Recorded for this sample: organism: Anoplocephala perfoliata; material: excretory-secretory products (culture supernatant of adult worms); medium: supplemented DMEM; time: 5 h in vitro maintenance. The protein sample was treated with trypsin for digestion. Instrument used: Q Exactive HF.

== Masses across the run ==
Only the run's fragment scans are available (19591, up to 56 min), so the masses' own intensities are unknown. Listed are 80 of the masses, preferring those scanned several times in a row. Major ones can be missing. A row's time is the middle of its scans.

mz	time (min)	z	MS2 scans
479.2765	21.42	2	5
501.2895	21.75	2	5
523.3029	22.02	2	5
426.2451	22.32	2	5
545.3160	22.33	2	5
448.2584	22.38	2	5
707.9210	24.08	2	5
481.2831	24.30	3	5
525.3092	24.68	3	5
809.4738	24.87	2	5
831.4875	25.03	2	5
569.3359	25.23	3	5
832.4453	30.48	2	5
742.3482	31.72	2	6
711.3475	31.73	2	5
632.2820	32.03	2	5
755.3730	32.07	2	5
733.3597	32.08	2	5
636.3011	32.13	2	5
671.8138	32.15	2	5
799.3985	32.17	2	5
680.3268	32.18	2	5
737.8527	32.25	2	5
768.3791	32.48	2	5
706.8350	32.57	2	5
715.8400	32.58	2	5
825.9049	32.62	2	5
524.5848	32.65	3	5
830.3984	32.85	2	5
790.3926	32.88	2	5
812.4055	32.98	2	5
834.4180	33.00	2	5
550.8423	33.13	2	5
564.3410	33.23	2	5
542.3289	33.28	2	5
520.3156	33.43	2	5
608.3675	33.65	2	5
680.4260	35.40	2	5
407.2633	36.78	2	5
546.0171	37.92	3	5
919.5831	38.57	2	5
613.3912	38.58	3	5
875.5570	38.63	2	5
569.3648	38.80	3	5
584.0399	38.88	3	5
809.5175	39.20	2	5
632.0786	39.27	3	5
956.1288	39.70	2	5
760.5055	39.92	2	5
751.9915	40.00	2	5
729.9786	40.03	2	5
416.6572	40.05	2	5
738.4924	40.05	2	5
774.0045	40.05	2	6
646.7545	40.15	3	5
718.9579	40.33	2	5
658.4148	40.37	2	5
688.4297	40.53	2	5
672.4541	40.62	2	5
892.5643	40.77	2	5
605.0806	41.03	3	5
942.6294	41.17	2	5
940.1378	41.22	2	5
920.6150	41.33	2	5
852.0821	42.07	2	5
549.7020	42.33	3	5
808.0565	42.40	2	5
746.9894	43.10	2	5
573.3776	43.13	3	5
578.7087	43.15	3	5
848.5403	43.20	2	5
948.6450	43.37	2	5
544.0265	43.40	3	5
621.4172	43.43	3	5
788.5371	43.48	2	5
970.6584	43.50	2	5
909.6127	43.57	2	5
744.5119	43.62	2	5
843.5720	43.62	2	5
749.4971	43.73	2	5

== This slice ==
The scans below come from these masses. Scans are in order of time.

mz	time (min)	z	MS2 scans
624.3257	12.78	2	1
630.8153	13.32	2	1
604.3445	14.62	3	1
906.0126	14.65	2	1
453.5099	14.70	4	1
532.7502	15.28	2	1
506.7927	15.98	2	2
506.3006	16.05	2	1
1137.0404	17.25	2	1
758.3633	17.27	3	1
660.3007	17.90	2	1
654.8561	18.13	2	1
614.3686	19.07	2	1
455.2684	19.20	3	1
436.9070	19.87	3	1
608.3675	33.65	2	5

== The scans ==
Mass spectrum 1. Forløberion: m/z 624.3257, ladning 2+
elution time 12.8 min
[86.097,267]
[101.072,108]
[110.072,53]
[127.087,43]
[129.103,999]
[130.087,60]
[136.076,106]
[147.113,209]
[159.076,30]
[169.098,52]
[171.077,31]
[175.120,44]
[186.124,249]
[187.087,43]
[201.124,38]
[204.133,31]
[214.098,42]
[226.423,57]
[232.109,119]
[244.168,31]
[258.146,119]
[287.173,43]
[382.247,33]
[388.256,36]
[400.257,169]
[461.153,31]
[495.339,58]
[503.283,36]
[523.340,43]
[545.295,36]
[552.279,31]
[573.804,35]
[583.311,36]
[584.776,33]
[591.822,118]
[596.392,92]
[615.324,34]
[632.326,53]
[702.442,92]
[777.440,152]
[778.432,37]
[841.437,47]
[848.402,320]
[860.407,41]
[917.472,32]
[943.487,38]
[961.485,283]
Annotated peaks: Imm-L/I (86.097), Imm-Q (101.072), y1-H2O+ (129.103), y1-NH3+ (130.087), y1+ (147.113), b2+ (159.076), y2-NH3+ (258.146), b3+ (287.173), b4-H2O+ (382.247), y3+ (388.256), b4+ (400.257), int(TDED) (461.153), y4+ (503.283), y9++ (545.295), y10++ (573.804), precursor-H2O++ (615.324), y5+ (632.326), y7+ (848.402), b8+ (860.407), y8+ (961.485)
Match: TGKLTDEDLQK 0.99

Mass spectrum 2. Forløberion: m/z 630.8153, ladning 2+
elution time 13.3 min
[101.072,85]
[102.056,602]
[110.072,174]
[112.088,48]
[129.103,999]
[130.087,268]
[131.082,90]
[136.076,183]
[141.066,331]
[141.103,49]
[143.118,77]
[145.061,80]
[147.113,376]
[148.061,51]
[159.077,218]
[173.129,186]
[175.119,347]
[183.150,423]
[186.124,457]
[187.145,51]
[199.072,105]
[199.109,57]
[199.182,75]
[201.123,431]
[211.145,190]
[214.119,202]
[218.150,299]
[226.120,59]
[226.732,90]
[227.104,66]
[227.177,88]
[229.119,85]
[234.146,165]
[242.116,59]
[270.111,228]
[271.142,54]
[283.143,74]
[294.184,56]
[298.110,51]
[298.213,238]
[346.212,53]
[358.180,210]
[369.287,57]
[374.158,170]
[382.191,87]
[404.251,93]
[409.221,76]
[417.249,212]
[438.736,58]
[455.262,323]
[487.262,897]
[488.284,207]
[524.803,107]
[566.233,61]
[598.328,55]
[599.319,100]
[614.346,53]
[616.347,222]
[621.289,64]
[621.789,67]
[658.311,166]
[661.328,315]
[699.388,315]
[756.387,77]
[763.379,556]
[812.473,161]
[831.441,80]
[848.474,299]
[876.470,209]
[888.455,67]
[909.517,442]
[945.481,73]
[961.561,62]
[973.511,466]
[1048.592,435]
Annotated peaks: Imm-Q (101.072), Imm-E (102.056), y1-H2O+ (129.103), y1-NH3+ (130.087), a2+ (131.082), b2-H2O+ (141.066), y1+ (147.113), b2+ (159.077), y2-NH3+ (201.123), y2+ (218.150), b3-H2O+ (270.111), int(QAA) (271.142), y3+ (346.212), int(PLM(ox)) (358.180), y7++ (382.191), y4+ (417.249), y8++ (438.736), y9-CH4SO++ (455.262), y9++ (487.262), y5+ (488.284), y6-NH3+ (599.319), y6+ (616.347), y7+ (763.379), y8+ (876.470), y9-CH4SO+ (909.517), y9+ (973.511)
Match: ASEPLM(ox)QAAQAK 0.99

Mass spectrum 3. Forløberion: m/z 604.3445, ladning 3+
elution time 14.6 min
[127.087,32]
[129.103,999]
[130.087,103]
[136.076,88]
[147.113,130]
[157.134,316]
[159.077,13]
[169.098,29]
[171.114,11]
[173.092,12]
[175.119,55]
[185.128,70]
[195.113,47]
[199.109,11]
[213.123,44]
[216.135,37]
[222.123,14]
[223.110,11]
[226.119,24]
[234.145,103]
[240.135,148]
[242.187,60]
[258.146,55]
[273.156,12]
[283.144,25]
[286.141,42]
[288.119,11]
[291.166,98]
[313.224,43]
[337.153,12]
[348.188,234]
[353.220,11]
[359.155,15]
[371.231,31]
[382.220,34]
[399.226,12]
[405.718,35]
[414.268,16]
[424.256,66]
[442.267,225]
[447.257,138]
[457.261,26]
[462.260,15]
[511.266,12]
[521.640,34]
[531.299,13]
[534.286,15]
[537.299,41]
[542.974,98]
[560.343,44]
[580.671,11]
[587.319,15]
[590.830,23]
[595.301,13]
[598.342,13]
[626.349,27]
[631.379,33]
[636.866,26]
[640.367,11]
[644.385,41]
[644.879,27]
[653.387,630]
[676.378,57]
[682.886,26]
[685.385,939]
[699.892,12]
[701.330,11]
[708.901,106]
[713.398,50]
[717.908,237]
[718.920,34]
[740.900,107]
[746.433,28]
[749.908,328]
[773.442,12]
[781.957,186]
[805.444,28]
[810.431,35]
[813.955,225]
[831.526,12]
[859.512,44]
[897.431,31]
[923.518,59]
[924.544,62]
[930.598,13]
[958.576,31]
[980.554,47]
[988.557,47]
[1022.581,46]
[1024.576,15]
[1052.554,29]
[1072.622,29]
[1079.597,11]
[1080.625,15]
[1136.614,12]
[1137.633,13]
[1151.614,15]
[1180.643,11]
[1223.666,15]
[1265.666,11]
Annotated peaks: y1-H2O+ (129.103), y1-NH3+ (130.087), y1+ (147.113), a2+ (157.134), b2+ (185.128), b4-NH3++ (213.123), y2-H2O+ (216.135), int(PQ) (226.119), y2+ (234.145), int(KE-H2O) (240.135), int(LK) (242.187), int(KE) (258.146), y3-H2O+ (273.156), y3+ (291.166), b3+ (313.224), y4+ (348.188), int(LKE-H2O) (353.220), int(LKE) (371.231), int(PQR) (382.220), a4+ (414.268), b4-H2O+ (424.256), b4+ (442.267), y5+ (447.257), int(EPQR) (511.266), b9++ (534.286), y15+++ (542.974), y6+ (560.343), y16+++ (580.671), b10++ (590.830), precursor-H2O+++ (598.342), b11++ (626.349), y7+ (631.379), y13-CH4SO++ (653.387), y13-H2O++ (676.378), b12++ (682.886), y13++ (685.385), y14-CH4SO++ (717.908), y14-H2O++ (740.900), y14++ (749.908), y15-CH4SO++ (781.957), y15-NH3++ (805.444), y15++ (813.955), y10+ (988.557), b10+ (1180.643)
Match: ALKEPQRPM(ox)LAIVGGSK 0.99

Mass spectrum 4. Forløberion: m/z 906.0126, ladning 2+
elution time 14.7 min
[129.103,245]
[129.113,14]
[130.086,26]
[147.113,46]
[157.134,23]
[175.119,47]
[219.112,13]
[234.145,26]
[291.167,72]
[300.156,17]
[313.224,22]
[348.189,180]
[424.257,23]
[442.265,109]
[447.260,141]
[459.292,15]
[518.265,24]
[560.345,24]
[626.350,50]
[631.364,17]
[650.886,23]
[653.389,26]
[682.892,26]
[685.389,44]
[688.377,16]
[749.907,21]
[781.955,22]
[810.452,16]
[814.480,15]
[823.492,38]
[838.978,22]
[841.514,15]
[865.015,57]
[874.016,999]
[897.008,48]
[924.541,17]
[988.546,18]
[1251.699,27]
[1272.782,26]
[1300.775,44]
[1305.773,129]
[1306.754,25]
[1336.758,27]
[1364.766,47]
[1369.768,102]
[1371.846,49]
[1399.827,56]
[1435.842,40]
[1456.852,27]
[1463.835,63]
The same neutral mass as scan 3, in a different charge state and at about the same time. The peaks in common include scan 3's y2+, y3+, y4+, y5+, y6+, y10+, y13++ and y14++.
Annotated peaks: y1-H2O+ (129.103), Imm-R (129.113), y1-NH3+ (130.086), y1+ (147.113), a2+ (157.134), y2+ (234.145), y3+ (291.167), b3+ (313.224), y4+ (348.189), b4-H2O+ (424.257), b4+ (442.265), y5+ (447.260), y6+ (560.345), b11++ (626.350), y13-CH4SO++ (653.389), b12++ (682.892), y13++ (685.389), y14++ (749.907), b7+ (823.492), precursor-CH4SO++ (874.016), precursor-H2O++ (897.008), y10+ (988.546), b11+ (1251.699), b12-CH4SO+ (1300.775), y13-CH4SO+ (1305.773), b12+ (1364.766), y13+ (1369.768), a13+ (1435.842), b13+ (1463.835)
Match: ALKEPQRPM(ox)LAIVGGSK 0.99

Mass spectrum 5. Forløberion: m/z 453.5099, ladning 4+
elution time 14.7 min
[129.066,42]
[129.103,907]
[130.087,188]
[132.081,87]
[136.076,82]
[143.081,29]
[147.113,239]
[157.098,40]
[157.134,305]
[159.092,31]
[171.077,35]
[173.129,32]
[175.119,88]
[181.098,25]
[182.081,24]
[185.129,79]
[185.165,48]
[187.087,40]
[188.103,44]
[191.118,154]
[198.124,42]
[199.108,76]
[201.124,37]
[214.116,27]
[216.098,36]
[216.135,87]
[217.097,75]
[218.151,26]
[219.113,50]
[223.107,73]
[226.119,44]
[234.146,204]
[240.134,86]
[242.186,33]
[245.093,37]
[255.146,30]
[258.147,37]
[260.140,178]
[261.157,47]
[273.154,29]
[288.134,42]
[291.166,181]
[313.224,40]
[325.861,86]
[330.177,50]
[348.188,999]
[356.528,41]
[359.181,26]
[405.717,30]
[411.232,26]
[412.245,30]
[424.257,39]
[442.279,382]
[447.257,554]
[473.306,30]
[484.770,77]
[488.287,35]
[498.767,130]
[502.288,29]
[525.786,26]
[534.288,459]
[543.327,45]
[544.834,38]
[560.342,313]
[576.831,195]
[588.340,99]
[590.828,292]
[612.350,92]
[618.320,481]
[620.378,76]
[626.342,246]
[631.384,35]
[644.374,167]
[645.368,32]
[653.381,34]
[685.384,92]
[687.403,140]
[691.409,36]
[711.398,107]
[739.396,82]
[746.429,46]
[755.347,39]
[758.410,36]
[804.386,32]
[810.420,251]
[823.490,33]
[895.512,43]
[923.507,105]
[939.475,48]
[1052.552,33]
The same neutral mass as scan 4, at another charge and at about the same time. Shared peaks include that scan's b11++, y1+, y2+, y3+, y4+, y5+, y6+ and y13++.
Annotated peaks: y1-H2O+ (129.103), y1-NH3+ (130.087), y1+ (147.113), int(VG) (157.098), a2+ (157.134), b2+ (185.129), int(PQ-CO) (198.124), y2-H2O+ (216.135), int(PQ) (226.119), y2+ (234.146), int(KE-H2O) (240.134), int(LK) (242.186), int(KE) (258.147), b5-H2O++ (261.157), y3-H2O+ (273.154), y3+ (291.166), b3+ (313.224), y4-H2O+ (330.177), y4+ (348.188), b9+++ (356.528), b7++ (412.245), b4-H2O+ (424.257), y5+ (447.257), b9++ (534.288), y6+ (560.342), b10++ (590.828), b11++ (626.342), y7+ (631.384), y13++ (685.384), int(PQRPM(ox)L) (739.396), b7+ (823.490)
Match: ALKEPQRPM(ox)LAIVGGSK 0.99

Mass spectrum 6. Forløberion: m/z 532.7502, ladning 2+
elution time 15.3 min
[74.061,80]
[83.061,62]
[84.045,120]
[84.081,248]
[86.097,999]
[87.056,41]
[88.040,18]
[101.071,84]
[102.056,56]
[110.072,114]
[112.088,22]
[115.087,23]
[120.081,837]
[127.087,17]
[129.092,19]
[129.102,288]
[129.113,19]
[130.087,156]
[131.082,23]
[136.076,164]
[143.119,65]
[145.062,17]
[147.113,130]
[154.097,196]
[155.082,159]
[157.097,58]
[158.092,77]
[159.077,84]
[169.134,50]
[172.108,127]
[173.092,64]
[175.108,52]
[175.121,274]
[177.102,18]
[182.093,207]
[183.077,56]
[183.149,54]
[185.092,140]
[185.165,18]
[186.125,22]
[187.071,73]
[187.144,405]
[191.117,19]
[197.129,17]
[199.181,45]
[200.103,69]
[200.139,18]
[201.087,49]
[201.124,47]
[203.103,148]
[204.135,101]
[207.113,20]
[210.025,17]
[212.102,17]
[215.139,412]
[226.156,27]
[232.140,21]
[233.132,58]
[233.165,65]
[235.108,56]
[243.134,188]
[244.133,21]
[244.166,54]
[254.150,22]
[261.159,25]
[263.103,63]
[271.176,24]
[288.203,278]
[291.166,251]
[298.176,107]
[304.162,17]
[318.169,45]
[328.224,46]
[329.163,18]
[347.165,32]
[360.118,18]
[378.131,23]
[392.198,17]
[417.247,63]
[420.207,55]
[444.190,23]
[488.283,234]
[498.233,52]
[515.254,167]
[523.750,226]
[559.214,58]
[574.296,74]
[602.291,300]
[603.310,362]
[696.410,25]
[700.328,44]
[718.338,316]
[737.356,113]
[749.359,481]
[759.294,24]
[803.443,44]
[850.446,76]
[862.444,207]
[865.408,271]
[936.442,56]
Annotated peaks: Imm-E-H2O (84.045), Imm-L/I (86.097), Imm-D (88.040), a1+ (101.071), Imm-E (102.056), Imm-R-NH3 (112.088), Imm-F (120.081), Imm-R (129.113), y1-NH3+ (158.092), int(DA-CO) (159.077), a2+ (172.108), int(AE-CO) (173.092), y1+ (175.121), b2-H2O+ (182.093), b2-NH3+ (183.077), int(DA) (187.071), b2+ (200.103), int(AE) (201.087), int(EL-CO) (215.139), int(FD-CO) (235.108), int(EL) (243.134), int(FD) (263.103), y2-NH3+ (271.176), y2+ (288.203), b3-H2O+ (329.163), int(FDD) (378.131), y3+ (417.247), b4-H2O+ (444.190), y4+ (488.283), precursor-H2O++ (523.750), b5-H2O+ (559.214), y5+ (603.310), y6-H2O+ (700.328), y6+ (718.338), b7-H2O+ (759.294), y7+ (865.408), y8+ (936.442)
Match: QAFDDAELR 0.90

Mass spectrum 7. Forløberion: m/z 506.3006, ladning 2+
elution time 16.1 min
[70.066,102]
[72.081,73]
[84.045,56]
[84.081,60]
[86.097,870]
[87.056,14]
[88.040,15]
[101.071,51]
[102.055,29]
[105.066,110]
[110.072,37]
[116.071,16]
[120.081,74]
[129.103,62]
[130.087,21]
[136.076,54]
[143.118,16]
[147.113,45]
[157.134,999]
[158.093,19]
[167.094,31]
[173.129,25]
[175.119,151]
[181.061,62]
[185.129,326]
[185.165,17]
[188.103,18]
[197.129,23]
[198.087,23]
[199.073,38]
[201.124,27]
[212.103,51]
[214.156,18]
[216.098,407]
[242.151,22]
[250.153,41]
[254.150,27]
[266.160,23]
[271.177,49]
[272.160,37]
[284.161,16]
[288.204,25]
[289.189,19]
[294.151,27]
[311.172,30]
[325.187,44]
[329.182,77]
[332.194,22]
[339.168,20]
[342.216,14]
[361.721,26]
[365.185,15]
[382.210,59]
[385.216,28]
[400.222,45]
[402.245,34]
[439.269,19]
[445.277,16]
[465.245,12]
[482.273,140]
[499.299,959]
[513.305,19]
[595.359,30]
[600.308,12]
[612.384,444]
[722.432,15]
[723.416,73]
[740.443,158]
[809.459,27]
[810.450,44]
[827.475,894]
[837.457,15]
Annotated peaks: Imm-P (70.066), Imm-Q-NH3 (84.045), Imm-L/I (86.097), Imm-N (87.056), Imm-Q (101.071), a2+ (157.134), y1-NH3+ (158.093), int(IS-CO) (173.129), y1+ (175.119), b2+ (185.129), int(SQ-CO) (188.103), int(SQ-H2O) (198.087), int(IS) (201.124), int(PN) (212.103), int(QL-CO) (214.156), int(SQ) (216.098), int(QL) (242.151), y4++ (250.153), b3-H2O+ (254.150), y2-NH3+ (271.177), b3+ (272.160), y2+ (288.204), int(ISQ-H2O) (311.172), int(LPN) (325.187), int(ISQ) (329.182), b4-H2O+ (382.210), y3-NH3+ (385.216), b4+ (400.222), y3+ (402.245), y4-NH3+ (482.273), y4+ (499.299), b5+ (513.305), y5-NH3+ (595.359), y5+ (612.384), y6-NH3+ (723.416), y6+ (740.443), y7-H2O+ (809.459), y7-NH3+ (810.450), y7+ (827.475)
Match: AISQLPNLR 0.99

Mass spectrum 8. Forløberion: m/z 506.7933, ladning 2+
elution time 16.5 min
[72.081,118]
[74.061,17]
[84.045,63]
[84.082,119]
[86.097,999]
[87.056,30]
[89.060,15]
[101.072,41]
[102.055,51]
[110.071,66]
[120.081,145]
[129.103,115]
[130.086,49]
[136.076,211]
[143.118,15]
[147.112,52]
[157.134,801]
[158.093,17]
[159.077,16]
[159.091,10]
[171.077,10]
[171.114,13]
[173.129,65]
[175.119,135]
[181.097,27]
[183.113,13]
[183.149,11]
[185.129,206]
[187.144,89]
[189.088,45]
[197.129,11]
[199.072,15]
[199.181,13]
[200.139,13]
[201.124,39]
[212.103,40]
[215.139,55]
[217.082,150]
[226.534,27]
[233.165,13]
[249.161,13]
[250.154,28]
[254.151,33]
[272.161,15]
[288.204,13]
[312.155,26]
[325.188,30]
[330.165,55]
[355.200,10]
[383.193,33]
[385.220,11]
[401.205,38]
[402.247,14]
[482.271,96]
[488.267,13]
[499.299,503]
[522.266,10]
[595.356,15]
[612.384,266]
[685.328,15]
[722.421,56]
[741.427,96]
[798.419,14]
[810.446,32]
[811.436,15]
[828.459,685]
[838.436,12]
Relative to scan 7, the neutral mass is about 0.99 Da heavier. The peaks in common include scan 7's b2+, b3+, y1+, y2+, y3+, y4+, y4++ and y5+. Shifted by that mass: scan 7's b4+ to 401.205, y6+ to 741.427, y7+ to 828.459.
Annotated peaks: Imm-L/I (86.097), Imm-N (87.056), a2+ (157.134), y1-NH3+ (158.093), int(IS-CO) (173.129), y1+ (175.119), int(IS-H2O) (183.113), b2+ (185.129), int(SQ(deam)-CO) (189.088), int(SQ(deam)-H2O) (199.072), int(IS) (201.124), int(PN) (212.103), int(SQ(deam)) (217.082), y4++ (250.154), b3-H2O+ (254.151), b3+ (272.161), y2+ (288.204), int(ISQ(deam)-H2O) (312.155), int(LPN) (325.188), int(ISQ(deam)) (330.165), b4-H2O+ (383.193), y3-NH3+ (385.220), b4+ (401.205), y3+ (402.247), y4-NH3+ (482.271), y4+ (499.299), y5-NH3+ (595.356), y5+ (612.384), y6+ (741.427), y7-H2O+ (810.446), y7-NH3+ (811.436), y7+ (828.459)
Match: AISQ(deam)LPNLR 0.99

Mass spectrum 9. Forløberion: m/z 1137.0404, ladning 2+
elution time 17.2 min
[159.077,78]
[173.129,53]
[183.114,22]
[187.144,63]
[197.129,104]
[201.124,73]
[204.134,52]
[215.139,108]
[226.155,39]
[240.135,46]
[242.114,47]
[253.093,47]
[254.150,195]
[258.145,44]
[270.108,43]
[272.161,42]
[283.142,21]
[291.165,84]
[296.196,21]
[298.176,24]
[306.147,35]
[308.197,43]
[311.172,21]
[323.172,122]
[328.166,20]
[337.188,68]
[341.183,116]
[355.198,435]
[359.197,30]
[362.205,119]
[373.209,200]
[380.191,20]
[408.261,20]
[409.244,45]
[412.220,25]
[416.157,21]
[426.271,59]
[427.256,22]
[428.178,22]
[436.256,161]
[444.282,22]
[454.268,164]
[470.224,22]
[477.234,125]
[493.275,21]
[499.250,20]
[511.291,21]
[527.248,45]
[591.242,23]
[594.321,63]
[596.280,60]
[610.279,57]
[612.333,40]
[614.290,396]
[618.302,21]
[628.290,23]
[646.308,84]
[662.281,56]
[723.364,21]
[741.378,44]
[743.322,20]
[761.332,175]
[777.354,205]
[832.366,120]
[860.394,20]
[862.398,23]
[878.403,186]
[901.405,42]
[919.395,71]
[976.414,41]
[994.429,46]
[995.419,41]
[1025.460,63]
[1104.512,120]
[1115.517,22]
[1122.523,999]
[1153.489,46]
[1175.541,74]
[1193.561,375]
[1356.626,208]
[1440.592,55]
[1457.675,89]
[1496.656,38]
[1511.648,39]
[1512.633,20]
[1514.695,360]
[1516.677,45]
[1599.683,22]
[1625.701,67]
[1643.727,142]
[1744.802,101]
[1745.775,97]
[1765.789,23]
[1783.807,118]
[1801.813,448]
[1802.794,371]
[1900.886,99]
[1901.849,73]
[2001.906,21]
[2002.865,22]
Annotated peaks: b2+ (159.077), int(TV-CO) (173.129), int(TV-H2O) (183.114), int(TI-CO) (187.144), int(TI-H2O) (197.129), int(TV) (201.124), y2+ (204.134), int(TI) (215.139), int(TVG-H2O) (240.135), int(HD) (253.093), b3-H2O+ (254.150), int(TVG) (258.145), b3+ (272.161), y3+ (291.165), b4-H2O+ (355.198), y4+ (362.205), b4+ (373.209), int(YHD) (416.157), b5-H2O+ (454.268), y5+ (477.234), b6-H2O+ (511.291), y6-H2O+ (596.280), b7-H2O+ (612.333), y6+ (614.290), b8-H2O+ (741.378), int(PFTYHD) (761.332), y7+ (777.354), y8-H2O+ (860.394), y8+ (878.403), y17++ (901.405), y9+ (1025.460), y10-H2O+ (1104.512), y10+ (1122.523), y11-H2O+ (1175.541), y11+ (1193.561), y12+ (1356.626), y13+ (1457.675), y14+ (1514.695), y15+ (1643.727), y16+ (1744.802), y17-H2O+ (1783.807), y17+ (1801.813), y18+ (1900.886), y19+ (2001.906)
Match: GTITVGTEGTYAPFTYHDASGK 0.99

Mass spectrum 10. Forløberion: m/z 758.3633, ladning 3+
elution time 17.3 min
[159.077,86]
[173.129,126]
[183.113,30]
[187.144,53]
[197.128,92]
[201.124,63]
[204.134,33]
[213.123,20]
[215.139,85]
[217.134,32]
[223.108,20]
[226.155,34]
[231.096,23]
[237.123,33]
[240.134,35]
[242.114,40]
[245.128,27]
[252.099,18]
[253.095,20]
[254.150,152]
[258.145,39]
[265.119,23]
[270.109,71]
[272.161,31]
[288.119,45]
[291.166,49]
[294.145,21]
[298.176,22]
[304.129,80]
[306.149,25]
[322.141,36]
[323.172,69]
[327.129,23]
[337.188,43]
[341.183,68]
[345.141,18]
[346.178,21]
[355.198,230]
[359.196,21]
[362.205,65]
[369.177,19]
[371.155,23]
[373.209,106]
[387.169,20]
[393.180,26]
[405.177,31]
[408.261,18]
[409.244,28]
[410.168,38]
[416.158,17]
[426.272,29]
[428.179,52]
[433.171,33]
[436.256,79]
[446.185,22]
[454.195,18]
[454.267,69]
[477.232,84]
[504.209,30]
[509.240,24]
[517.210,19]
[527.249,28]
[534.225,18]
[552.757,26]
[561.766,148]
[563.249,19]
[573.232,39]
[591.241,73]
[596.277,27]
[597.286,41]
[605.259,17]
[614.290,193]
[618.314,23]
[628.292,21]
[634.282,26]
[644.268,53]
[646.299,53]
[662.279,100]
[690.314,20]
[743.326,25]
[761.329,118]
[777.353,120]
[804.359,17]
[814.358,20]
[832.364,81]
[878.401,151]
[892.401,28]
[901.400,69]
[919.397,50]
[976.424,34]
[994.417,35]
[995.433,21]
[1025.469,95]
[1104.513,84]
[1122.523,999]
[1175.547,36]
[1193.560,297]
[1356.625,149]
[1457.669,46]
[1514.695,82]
The same neutral mass as scan 9, at another charge and at about the same time. Shared peaks include scan 9's y8+, y9+, y10+, y11+, y12+, y13+, y14+ and y17++.
Annotated peaks: b2+ (159.077), int(TV-CO) (173.129), int(TV-H2O) (183.113), int(TI-CO) (187.144), int(TI-H2O) (197.128), int(TV) (201.124), y2+ (204.134), int(TI) (215.139), int(PF-CO) (217.134), int(TE) (231.096), int(TY-CO) (237.123), int(TVG-H2O) (240.134), int(PF) (245.128), int(HD) (253.095), b3-H2O+ (254.150), int(TVG) (258.145), int(TY) (265.119), int(GTE-H2O) (270.109), b3+ (272.161), int(GTE) (288.119), y3+ (291.166), int(GTY-H2O) (304.129), int(GTY) (322.141), int(GTEG) (345.141), int(PFT) (346.178), b4-H2O+ (355.198), y4+ (362.205), b4+ (373.209), int(GTYA) (393.180), int(YHD) (416.158), b5-H2O+ (454.267), y5+ (477.232), int(PFTY) (509.240), y10-H2O++ (552.757), y10++ (561.766), y6-H2O+ (596.277), y11++ (597.286), y6+ (614.290), int(PFTYH) (646.299), int(PFTYHD) (761.329), y7+ (777.353), y8+ (878.401), y17-H2O++ (892.401), y17++ (901.400), y9+ (1025.469), y10-H2O+ (1104.513), y10+ (1122.523), y11-H2O+ (1175.547), y11+ (1193.560), y12+ (1356.625), y13+ (1457.669), y14+ (1514.695)
Match: GTITVGTEGTYAPFTYHDASGK 0.99

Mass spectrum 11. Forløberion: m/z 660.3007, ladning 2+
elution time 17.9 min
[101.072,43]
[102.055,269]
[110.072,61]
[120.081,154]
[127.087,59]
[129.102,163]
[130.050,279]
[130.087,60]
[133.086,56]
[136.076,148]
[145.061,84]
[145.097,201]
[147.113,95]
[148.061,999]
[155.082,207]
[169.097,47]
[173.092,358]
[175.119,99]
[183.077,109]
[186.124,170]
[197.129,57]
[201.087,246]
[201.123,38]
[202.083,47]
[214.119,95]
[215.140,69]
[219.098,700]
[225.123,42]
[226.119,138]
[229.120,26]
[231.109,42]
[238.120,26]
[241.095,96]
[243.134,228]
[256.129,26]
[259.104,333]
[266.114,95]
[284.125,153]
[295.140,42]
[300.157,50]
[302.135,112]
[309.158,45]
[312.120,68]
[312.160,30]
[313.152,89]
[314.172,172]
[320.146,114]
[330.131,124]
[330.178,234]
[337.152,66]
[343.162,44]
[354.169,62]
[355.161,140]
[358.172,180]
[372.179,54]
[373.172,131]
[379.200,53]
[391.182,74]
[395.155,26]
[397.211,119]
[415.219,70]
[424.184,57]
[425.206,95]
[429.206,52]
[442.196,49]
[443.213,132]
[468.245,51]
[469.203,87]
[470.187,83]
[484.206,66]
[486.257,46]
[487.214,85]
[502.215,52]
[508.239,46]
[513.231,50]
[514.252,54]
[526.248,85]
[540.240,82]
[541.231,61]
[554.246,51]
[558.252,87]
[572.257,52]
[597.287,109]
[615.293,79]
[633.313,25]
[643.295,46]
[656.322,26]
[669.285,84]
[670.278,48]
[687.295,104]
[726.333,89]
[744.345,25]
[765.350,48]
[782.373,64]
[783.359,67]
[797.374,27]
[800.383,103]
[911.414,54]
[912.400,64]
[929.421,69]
Annotated peaks: Imm-E (102.055), y1-H2O+ (130.050), b2+ (145.061), int(AT-CO) (145.097), y1+ (148.061), int(AT-H2O) (155.082), int(AT) (173.092), int(NV-CO) (186.124), y2-H2O+ (201.087), int(VE-CO) (201.123), int(SN) (202.083), int(NV) (214.119), int(EL-CO) (215.140), y2+ (219.098), int(EL-H2O) (225.123), int(VE) (229.120), a3+ (231.109), b3-H2O+ (241.095), int(EL) (243.134), b3+ (259.104), int(VEA) (300.157), y3-H2O+ (302.135), int(EAE-H2O) (312.120), int(AEL) (314.172), y3+ (320.146), int(EAE) (330.131), a4+ (330.178), int(NVE) (343.162), int(ELE-H2O) (354.169), b4+ (358.172), int(ELE) (372.179), y4-H2O+ (373.172), y4+ (391.182), int(LEAT) (415.219), int(EAEL) (443.213), b5-H2O+ (469.203), b5-NH3+ (470.187), b5+ (487.214), y5-H2O+ (502.215), b6-H2O+ (540.240), b6-NH3+ (541.231), b6+ (558.252), y6-H2O+ (615.293), y6+ (633.313), b7-H2O+ (669.285), b7+ (687.295), y7-H2O+ (744.345), b8-H2O+ (782.373), b8-NH3+ (783.359), b8+ (800.383), b9-H2O+ (911.414), b9-NH3+ (912.400), b9+ (929.421)
Match: GSNVEAELEATAE 0.99

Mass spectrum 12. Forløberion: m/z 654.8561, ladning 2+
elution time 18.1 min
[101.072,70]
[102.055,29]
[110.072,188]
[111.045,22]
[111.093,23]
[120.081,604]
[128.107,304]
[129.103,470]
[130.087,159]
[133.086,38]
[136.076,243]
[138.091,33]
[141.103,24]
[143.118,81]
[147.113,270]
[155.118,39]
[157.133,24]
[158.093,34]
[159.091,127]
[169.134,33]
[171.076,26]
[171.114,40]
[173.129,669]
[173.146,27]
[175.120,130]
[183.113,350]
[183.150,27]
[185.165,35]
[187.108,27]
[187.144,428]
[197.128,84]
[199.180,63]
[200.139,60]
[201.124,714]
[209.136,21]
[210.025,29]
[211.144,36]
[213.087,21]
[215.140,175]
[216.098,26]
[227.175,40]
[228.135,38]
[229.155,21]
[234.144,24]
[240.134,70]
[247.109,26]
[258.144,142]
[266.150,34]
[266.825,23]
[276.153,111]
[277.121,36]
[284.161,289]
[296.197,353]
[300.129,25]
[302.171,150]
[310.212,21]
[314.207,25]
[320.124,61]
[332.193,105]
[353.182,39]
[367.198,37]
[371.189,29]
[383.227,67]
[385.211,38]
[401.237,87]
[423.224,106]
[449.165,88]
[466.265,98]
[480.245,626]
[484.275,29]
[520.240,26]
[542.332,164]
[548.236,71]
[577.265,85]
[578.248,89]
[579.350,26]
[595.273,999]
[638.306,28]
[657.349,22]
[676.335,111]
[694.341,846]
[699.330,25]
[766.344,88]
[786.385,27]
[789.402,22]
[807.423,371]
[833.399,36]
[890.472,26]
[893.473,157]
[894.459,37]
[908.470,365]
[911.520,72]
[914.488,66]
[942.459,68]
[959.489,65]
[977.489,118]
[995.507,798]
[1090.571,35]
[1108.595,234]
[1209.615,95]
Annotated peaks: Imm-E (102.055), Imm-F (120.081), y1-H2O+ (129.103), y1-NH3+ (130.087), y1+ (147.113), a2+ (173.129), b2-H2O+ (183.113), int(TI-CO) (187.144), int(TI-H2O) (197.128), b2+ (201.124), int(TI) (215.140), y2-H2O+ (258.144), y2+ (276.153), int(TIS-H2O) (284.161), b3-H2O+ (296.197), int(TIS) (302.171), b3+ (314.207), int(DGF) (320.124), b4-H2O+ (383.227), int(IVDG) (385.211), b4+ (401.237), y3+ (423.224), int(DGFE) (449.165), y4+ (480.245), b5-H2O+ (484.275), y5-H2O+ (577.265), y5-NH3+ (578.248), y5+ (595.273), y6-H2O+ (676.335), y6+ (694.341), y7+ (807.423), y8-H2O+ (890.472), y8+ (908.470), y9-H2O+ (977.489), y9+ (995.507), y10-H2O+ (1090.571), y10+ (1108.595)
Match: VTISTIVDGFEK 0.99

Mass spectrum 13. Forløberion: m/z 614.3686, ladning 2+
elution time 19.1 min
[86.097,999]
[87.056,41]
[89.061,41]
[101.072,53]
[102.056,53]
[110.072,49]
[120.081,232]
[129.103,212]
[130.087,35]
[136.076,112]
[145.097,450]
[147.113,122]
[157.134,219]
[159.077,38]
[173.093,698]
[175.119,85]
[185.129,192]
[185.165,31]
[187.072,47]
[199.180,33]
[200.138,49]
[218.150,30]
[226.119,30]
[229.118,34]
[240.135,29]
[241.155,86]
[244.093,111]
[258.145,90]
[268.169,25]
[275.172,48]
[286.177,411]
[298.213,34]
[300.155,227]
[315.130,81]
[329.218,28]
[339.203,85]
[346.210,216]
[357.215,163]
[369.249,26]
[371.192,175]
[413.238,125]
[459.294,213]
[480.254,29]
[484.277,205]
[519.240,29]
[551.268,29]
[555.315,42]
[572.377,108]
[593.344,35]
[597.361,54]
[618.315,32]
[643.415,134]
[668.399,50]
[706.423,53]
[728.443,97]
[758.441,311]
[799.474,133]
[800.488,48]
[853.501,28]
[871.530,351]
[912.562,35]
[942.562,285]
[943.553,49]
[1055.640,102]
Annotated peaks: Imm-L/I (86.097), Imm-Q (101.072), y1-H2O+ (129.103), y1-NH3+ (130.087), a2+ (145.097), y1+ (147.113), int(AL-CO) (157.134), int(DA-CO) (159.077), b2+ (173.093), int(AL) (185.129), int(DA) (187.072), int(ID) (229.118), y2-NH3+ (258.145), b3-H2O+ (268.169), y2+ (275.172), b3+ (286.177), int(LAI) (298.213), int(AID) (300.155), a4+ (329.218), b4-H2O+ (339.203), y3+ (346.210), b4+ (357.215), int(ALAI) (369.249), int(AIDA) (371.192), int(LAID) (413.238), y4+ (459.294), y5+ (572.377), y6+ (643.415), y7+ (758.441), y8+ (871.530), y9+ (942.562), y10+ (1055.640)
Match: TALAIDAIIAQK 0.99

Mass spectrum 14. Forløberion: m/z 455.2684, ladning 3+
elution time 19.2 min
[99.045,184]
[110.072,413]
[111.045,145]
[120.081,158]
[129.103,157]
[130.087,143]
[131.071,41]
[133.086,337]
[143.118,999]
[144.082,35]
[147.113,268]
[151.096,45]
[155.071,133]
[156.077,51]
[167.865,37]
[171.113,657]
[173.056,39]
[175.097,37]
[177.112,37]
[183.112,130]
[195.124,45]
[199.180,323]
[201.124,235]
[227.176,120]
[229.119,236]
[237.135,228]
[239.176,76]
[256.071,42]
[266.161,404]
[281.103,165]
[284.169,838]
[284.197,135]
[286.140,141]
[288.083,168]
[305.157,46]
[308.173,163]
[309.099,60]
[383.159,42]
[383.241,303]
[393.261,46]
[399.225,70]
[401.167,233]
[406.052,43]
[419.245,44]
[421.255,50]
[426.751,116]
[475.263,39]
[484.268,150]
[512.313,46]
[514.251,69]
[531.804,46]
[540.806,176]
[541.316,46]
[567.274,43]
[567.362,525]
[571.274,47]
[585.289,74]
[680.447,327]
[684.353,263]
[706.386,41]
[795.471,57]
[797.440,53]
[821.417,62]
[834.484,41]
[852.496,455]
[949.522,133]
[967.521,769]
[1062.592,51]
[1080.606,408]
Annotated peaks: Imm-H (110.072), y1-H2O+ (129.103), y1-NH3+ (130.087), a2+ (143.118), y1+ (147.113), b2+ (171.113), int(DG) (173.056), int(IL-CO) (199.180), int(LD-CO) (201.124), int(IL) (227.176), int(LD) (229.119), int(VH) (237.135), y2-H2O+ (266.161), y2+ (284.169), b3+ (284.197), int(LDG) (286.140), int(DGD) (288.083), int(AVH) (308.173), y3+ (383.241), int(GILD) (399.225), int(LDGD) (401.167), int(LAVH) (421.255), y8++ (426.751), y9-H2O++ (475.263), y9++ (484.268), b5+ (512.313), y10-H2O++ (531.804), y10++ (540.806), y5+ (567.362), y6+ (680.447), b7+ (684.353), y7+ (795.471), b8+ (797.440), y8-H2O+ (834.484), y8+ (852.496), y9+ (967.521), y10-H2O+ (1062.592), y10+ (1080.606)
Match: IGILDGDLLAVHK 0.99

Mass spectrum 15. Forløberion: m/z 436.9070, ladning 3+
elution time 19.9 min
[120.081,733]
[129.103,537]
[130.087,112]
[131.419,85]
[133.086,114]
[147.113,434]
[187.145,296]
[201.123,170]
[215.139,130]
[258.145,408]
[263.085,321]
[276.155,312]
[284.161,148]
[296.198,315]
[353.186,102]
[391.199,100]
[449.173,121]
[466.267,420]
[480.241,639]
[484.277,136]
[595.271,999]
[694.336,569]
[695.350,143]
The same neutral mass as scan 12, at another charge, but 2 min later. The peaks in common include that scan's b2+, y1+, y2+, y4+, y5+ and y6+.
Annotated peaks: Imm-F (120.081), y1-H2O+ (129.103), y1-NH3+ (130.087), y1+ (147.113), int(TI-CO) (187.145), b2+ (201.123), int(TI) (215.139), y2-H2O+ (258.145), y2+ (276.155), b3-H2O+ (296.198), y4+ (480.241), b5-H2O+ (484.277), y5+ (595.271), y6+ (694.336)
Match: VTISTIVDGFEK 0.99

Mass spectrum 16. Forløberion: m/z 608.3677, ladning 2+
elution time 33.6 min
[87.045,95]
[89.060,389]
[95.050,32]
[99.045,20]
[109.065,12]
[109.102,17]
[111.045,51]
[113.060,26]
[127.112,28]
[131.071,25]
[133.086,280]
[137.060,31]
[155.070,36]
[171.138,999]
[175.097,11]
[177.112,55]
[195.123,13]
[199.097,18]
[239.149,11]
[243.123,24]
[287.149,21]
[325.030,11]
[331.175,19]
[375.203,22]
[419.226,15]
Annotated peaks: nothing assigned
Match: no reliable match

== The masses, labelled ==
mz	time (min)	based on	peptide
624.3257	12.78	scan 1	TGKLTDEDLQK
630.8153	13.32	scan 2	ASEPLM(ox)QAAQAK
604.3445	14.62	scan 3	ALKEPQRPM(ox)LAIVGGSK
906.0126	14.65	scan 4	ALKEPQRPM(ox)LAIVGGSK
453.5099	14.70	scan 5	ALKEPQRPM(ox)LAIVGGSK
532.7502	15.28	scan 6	QAFDDAELR
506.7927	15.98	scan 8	AISQ(deam)LPNLR
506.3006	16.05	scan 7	AISQLPNLR
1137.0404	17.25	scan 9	GTITVGTEGTYAPFTYHDASGK
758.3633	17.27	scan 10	GTITVGTEGTYAPFTYHDASGK
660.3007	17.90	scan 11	GSNVEAELEATAE
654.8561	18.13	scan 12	VTISTIVDGFEK
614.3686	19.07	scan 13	TALAIDAIIAQK
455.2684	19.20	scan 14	IGILDGDLLAVHK
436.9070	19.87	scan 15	VTISTIVDGFEK
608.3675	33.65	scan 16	probably an ethoxylated polymer, one of a series 44.026 Da apart in neutral mass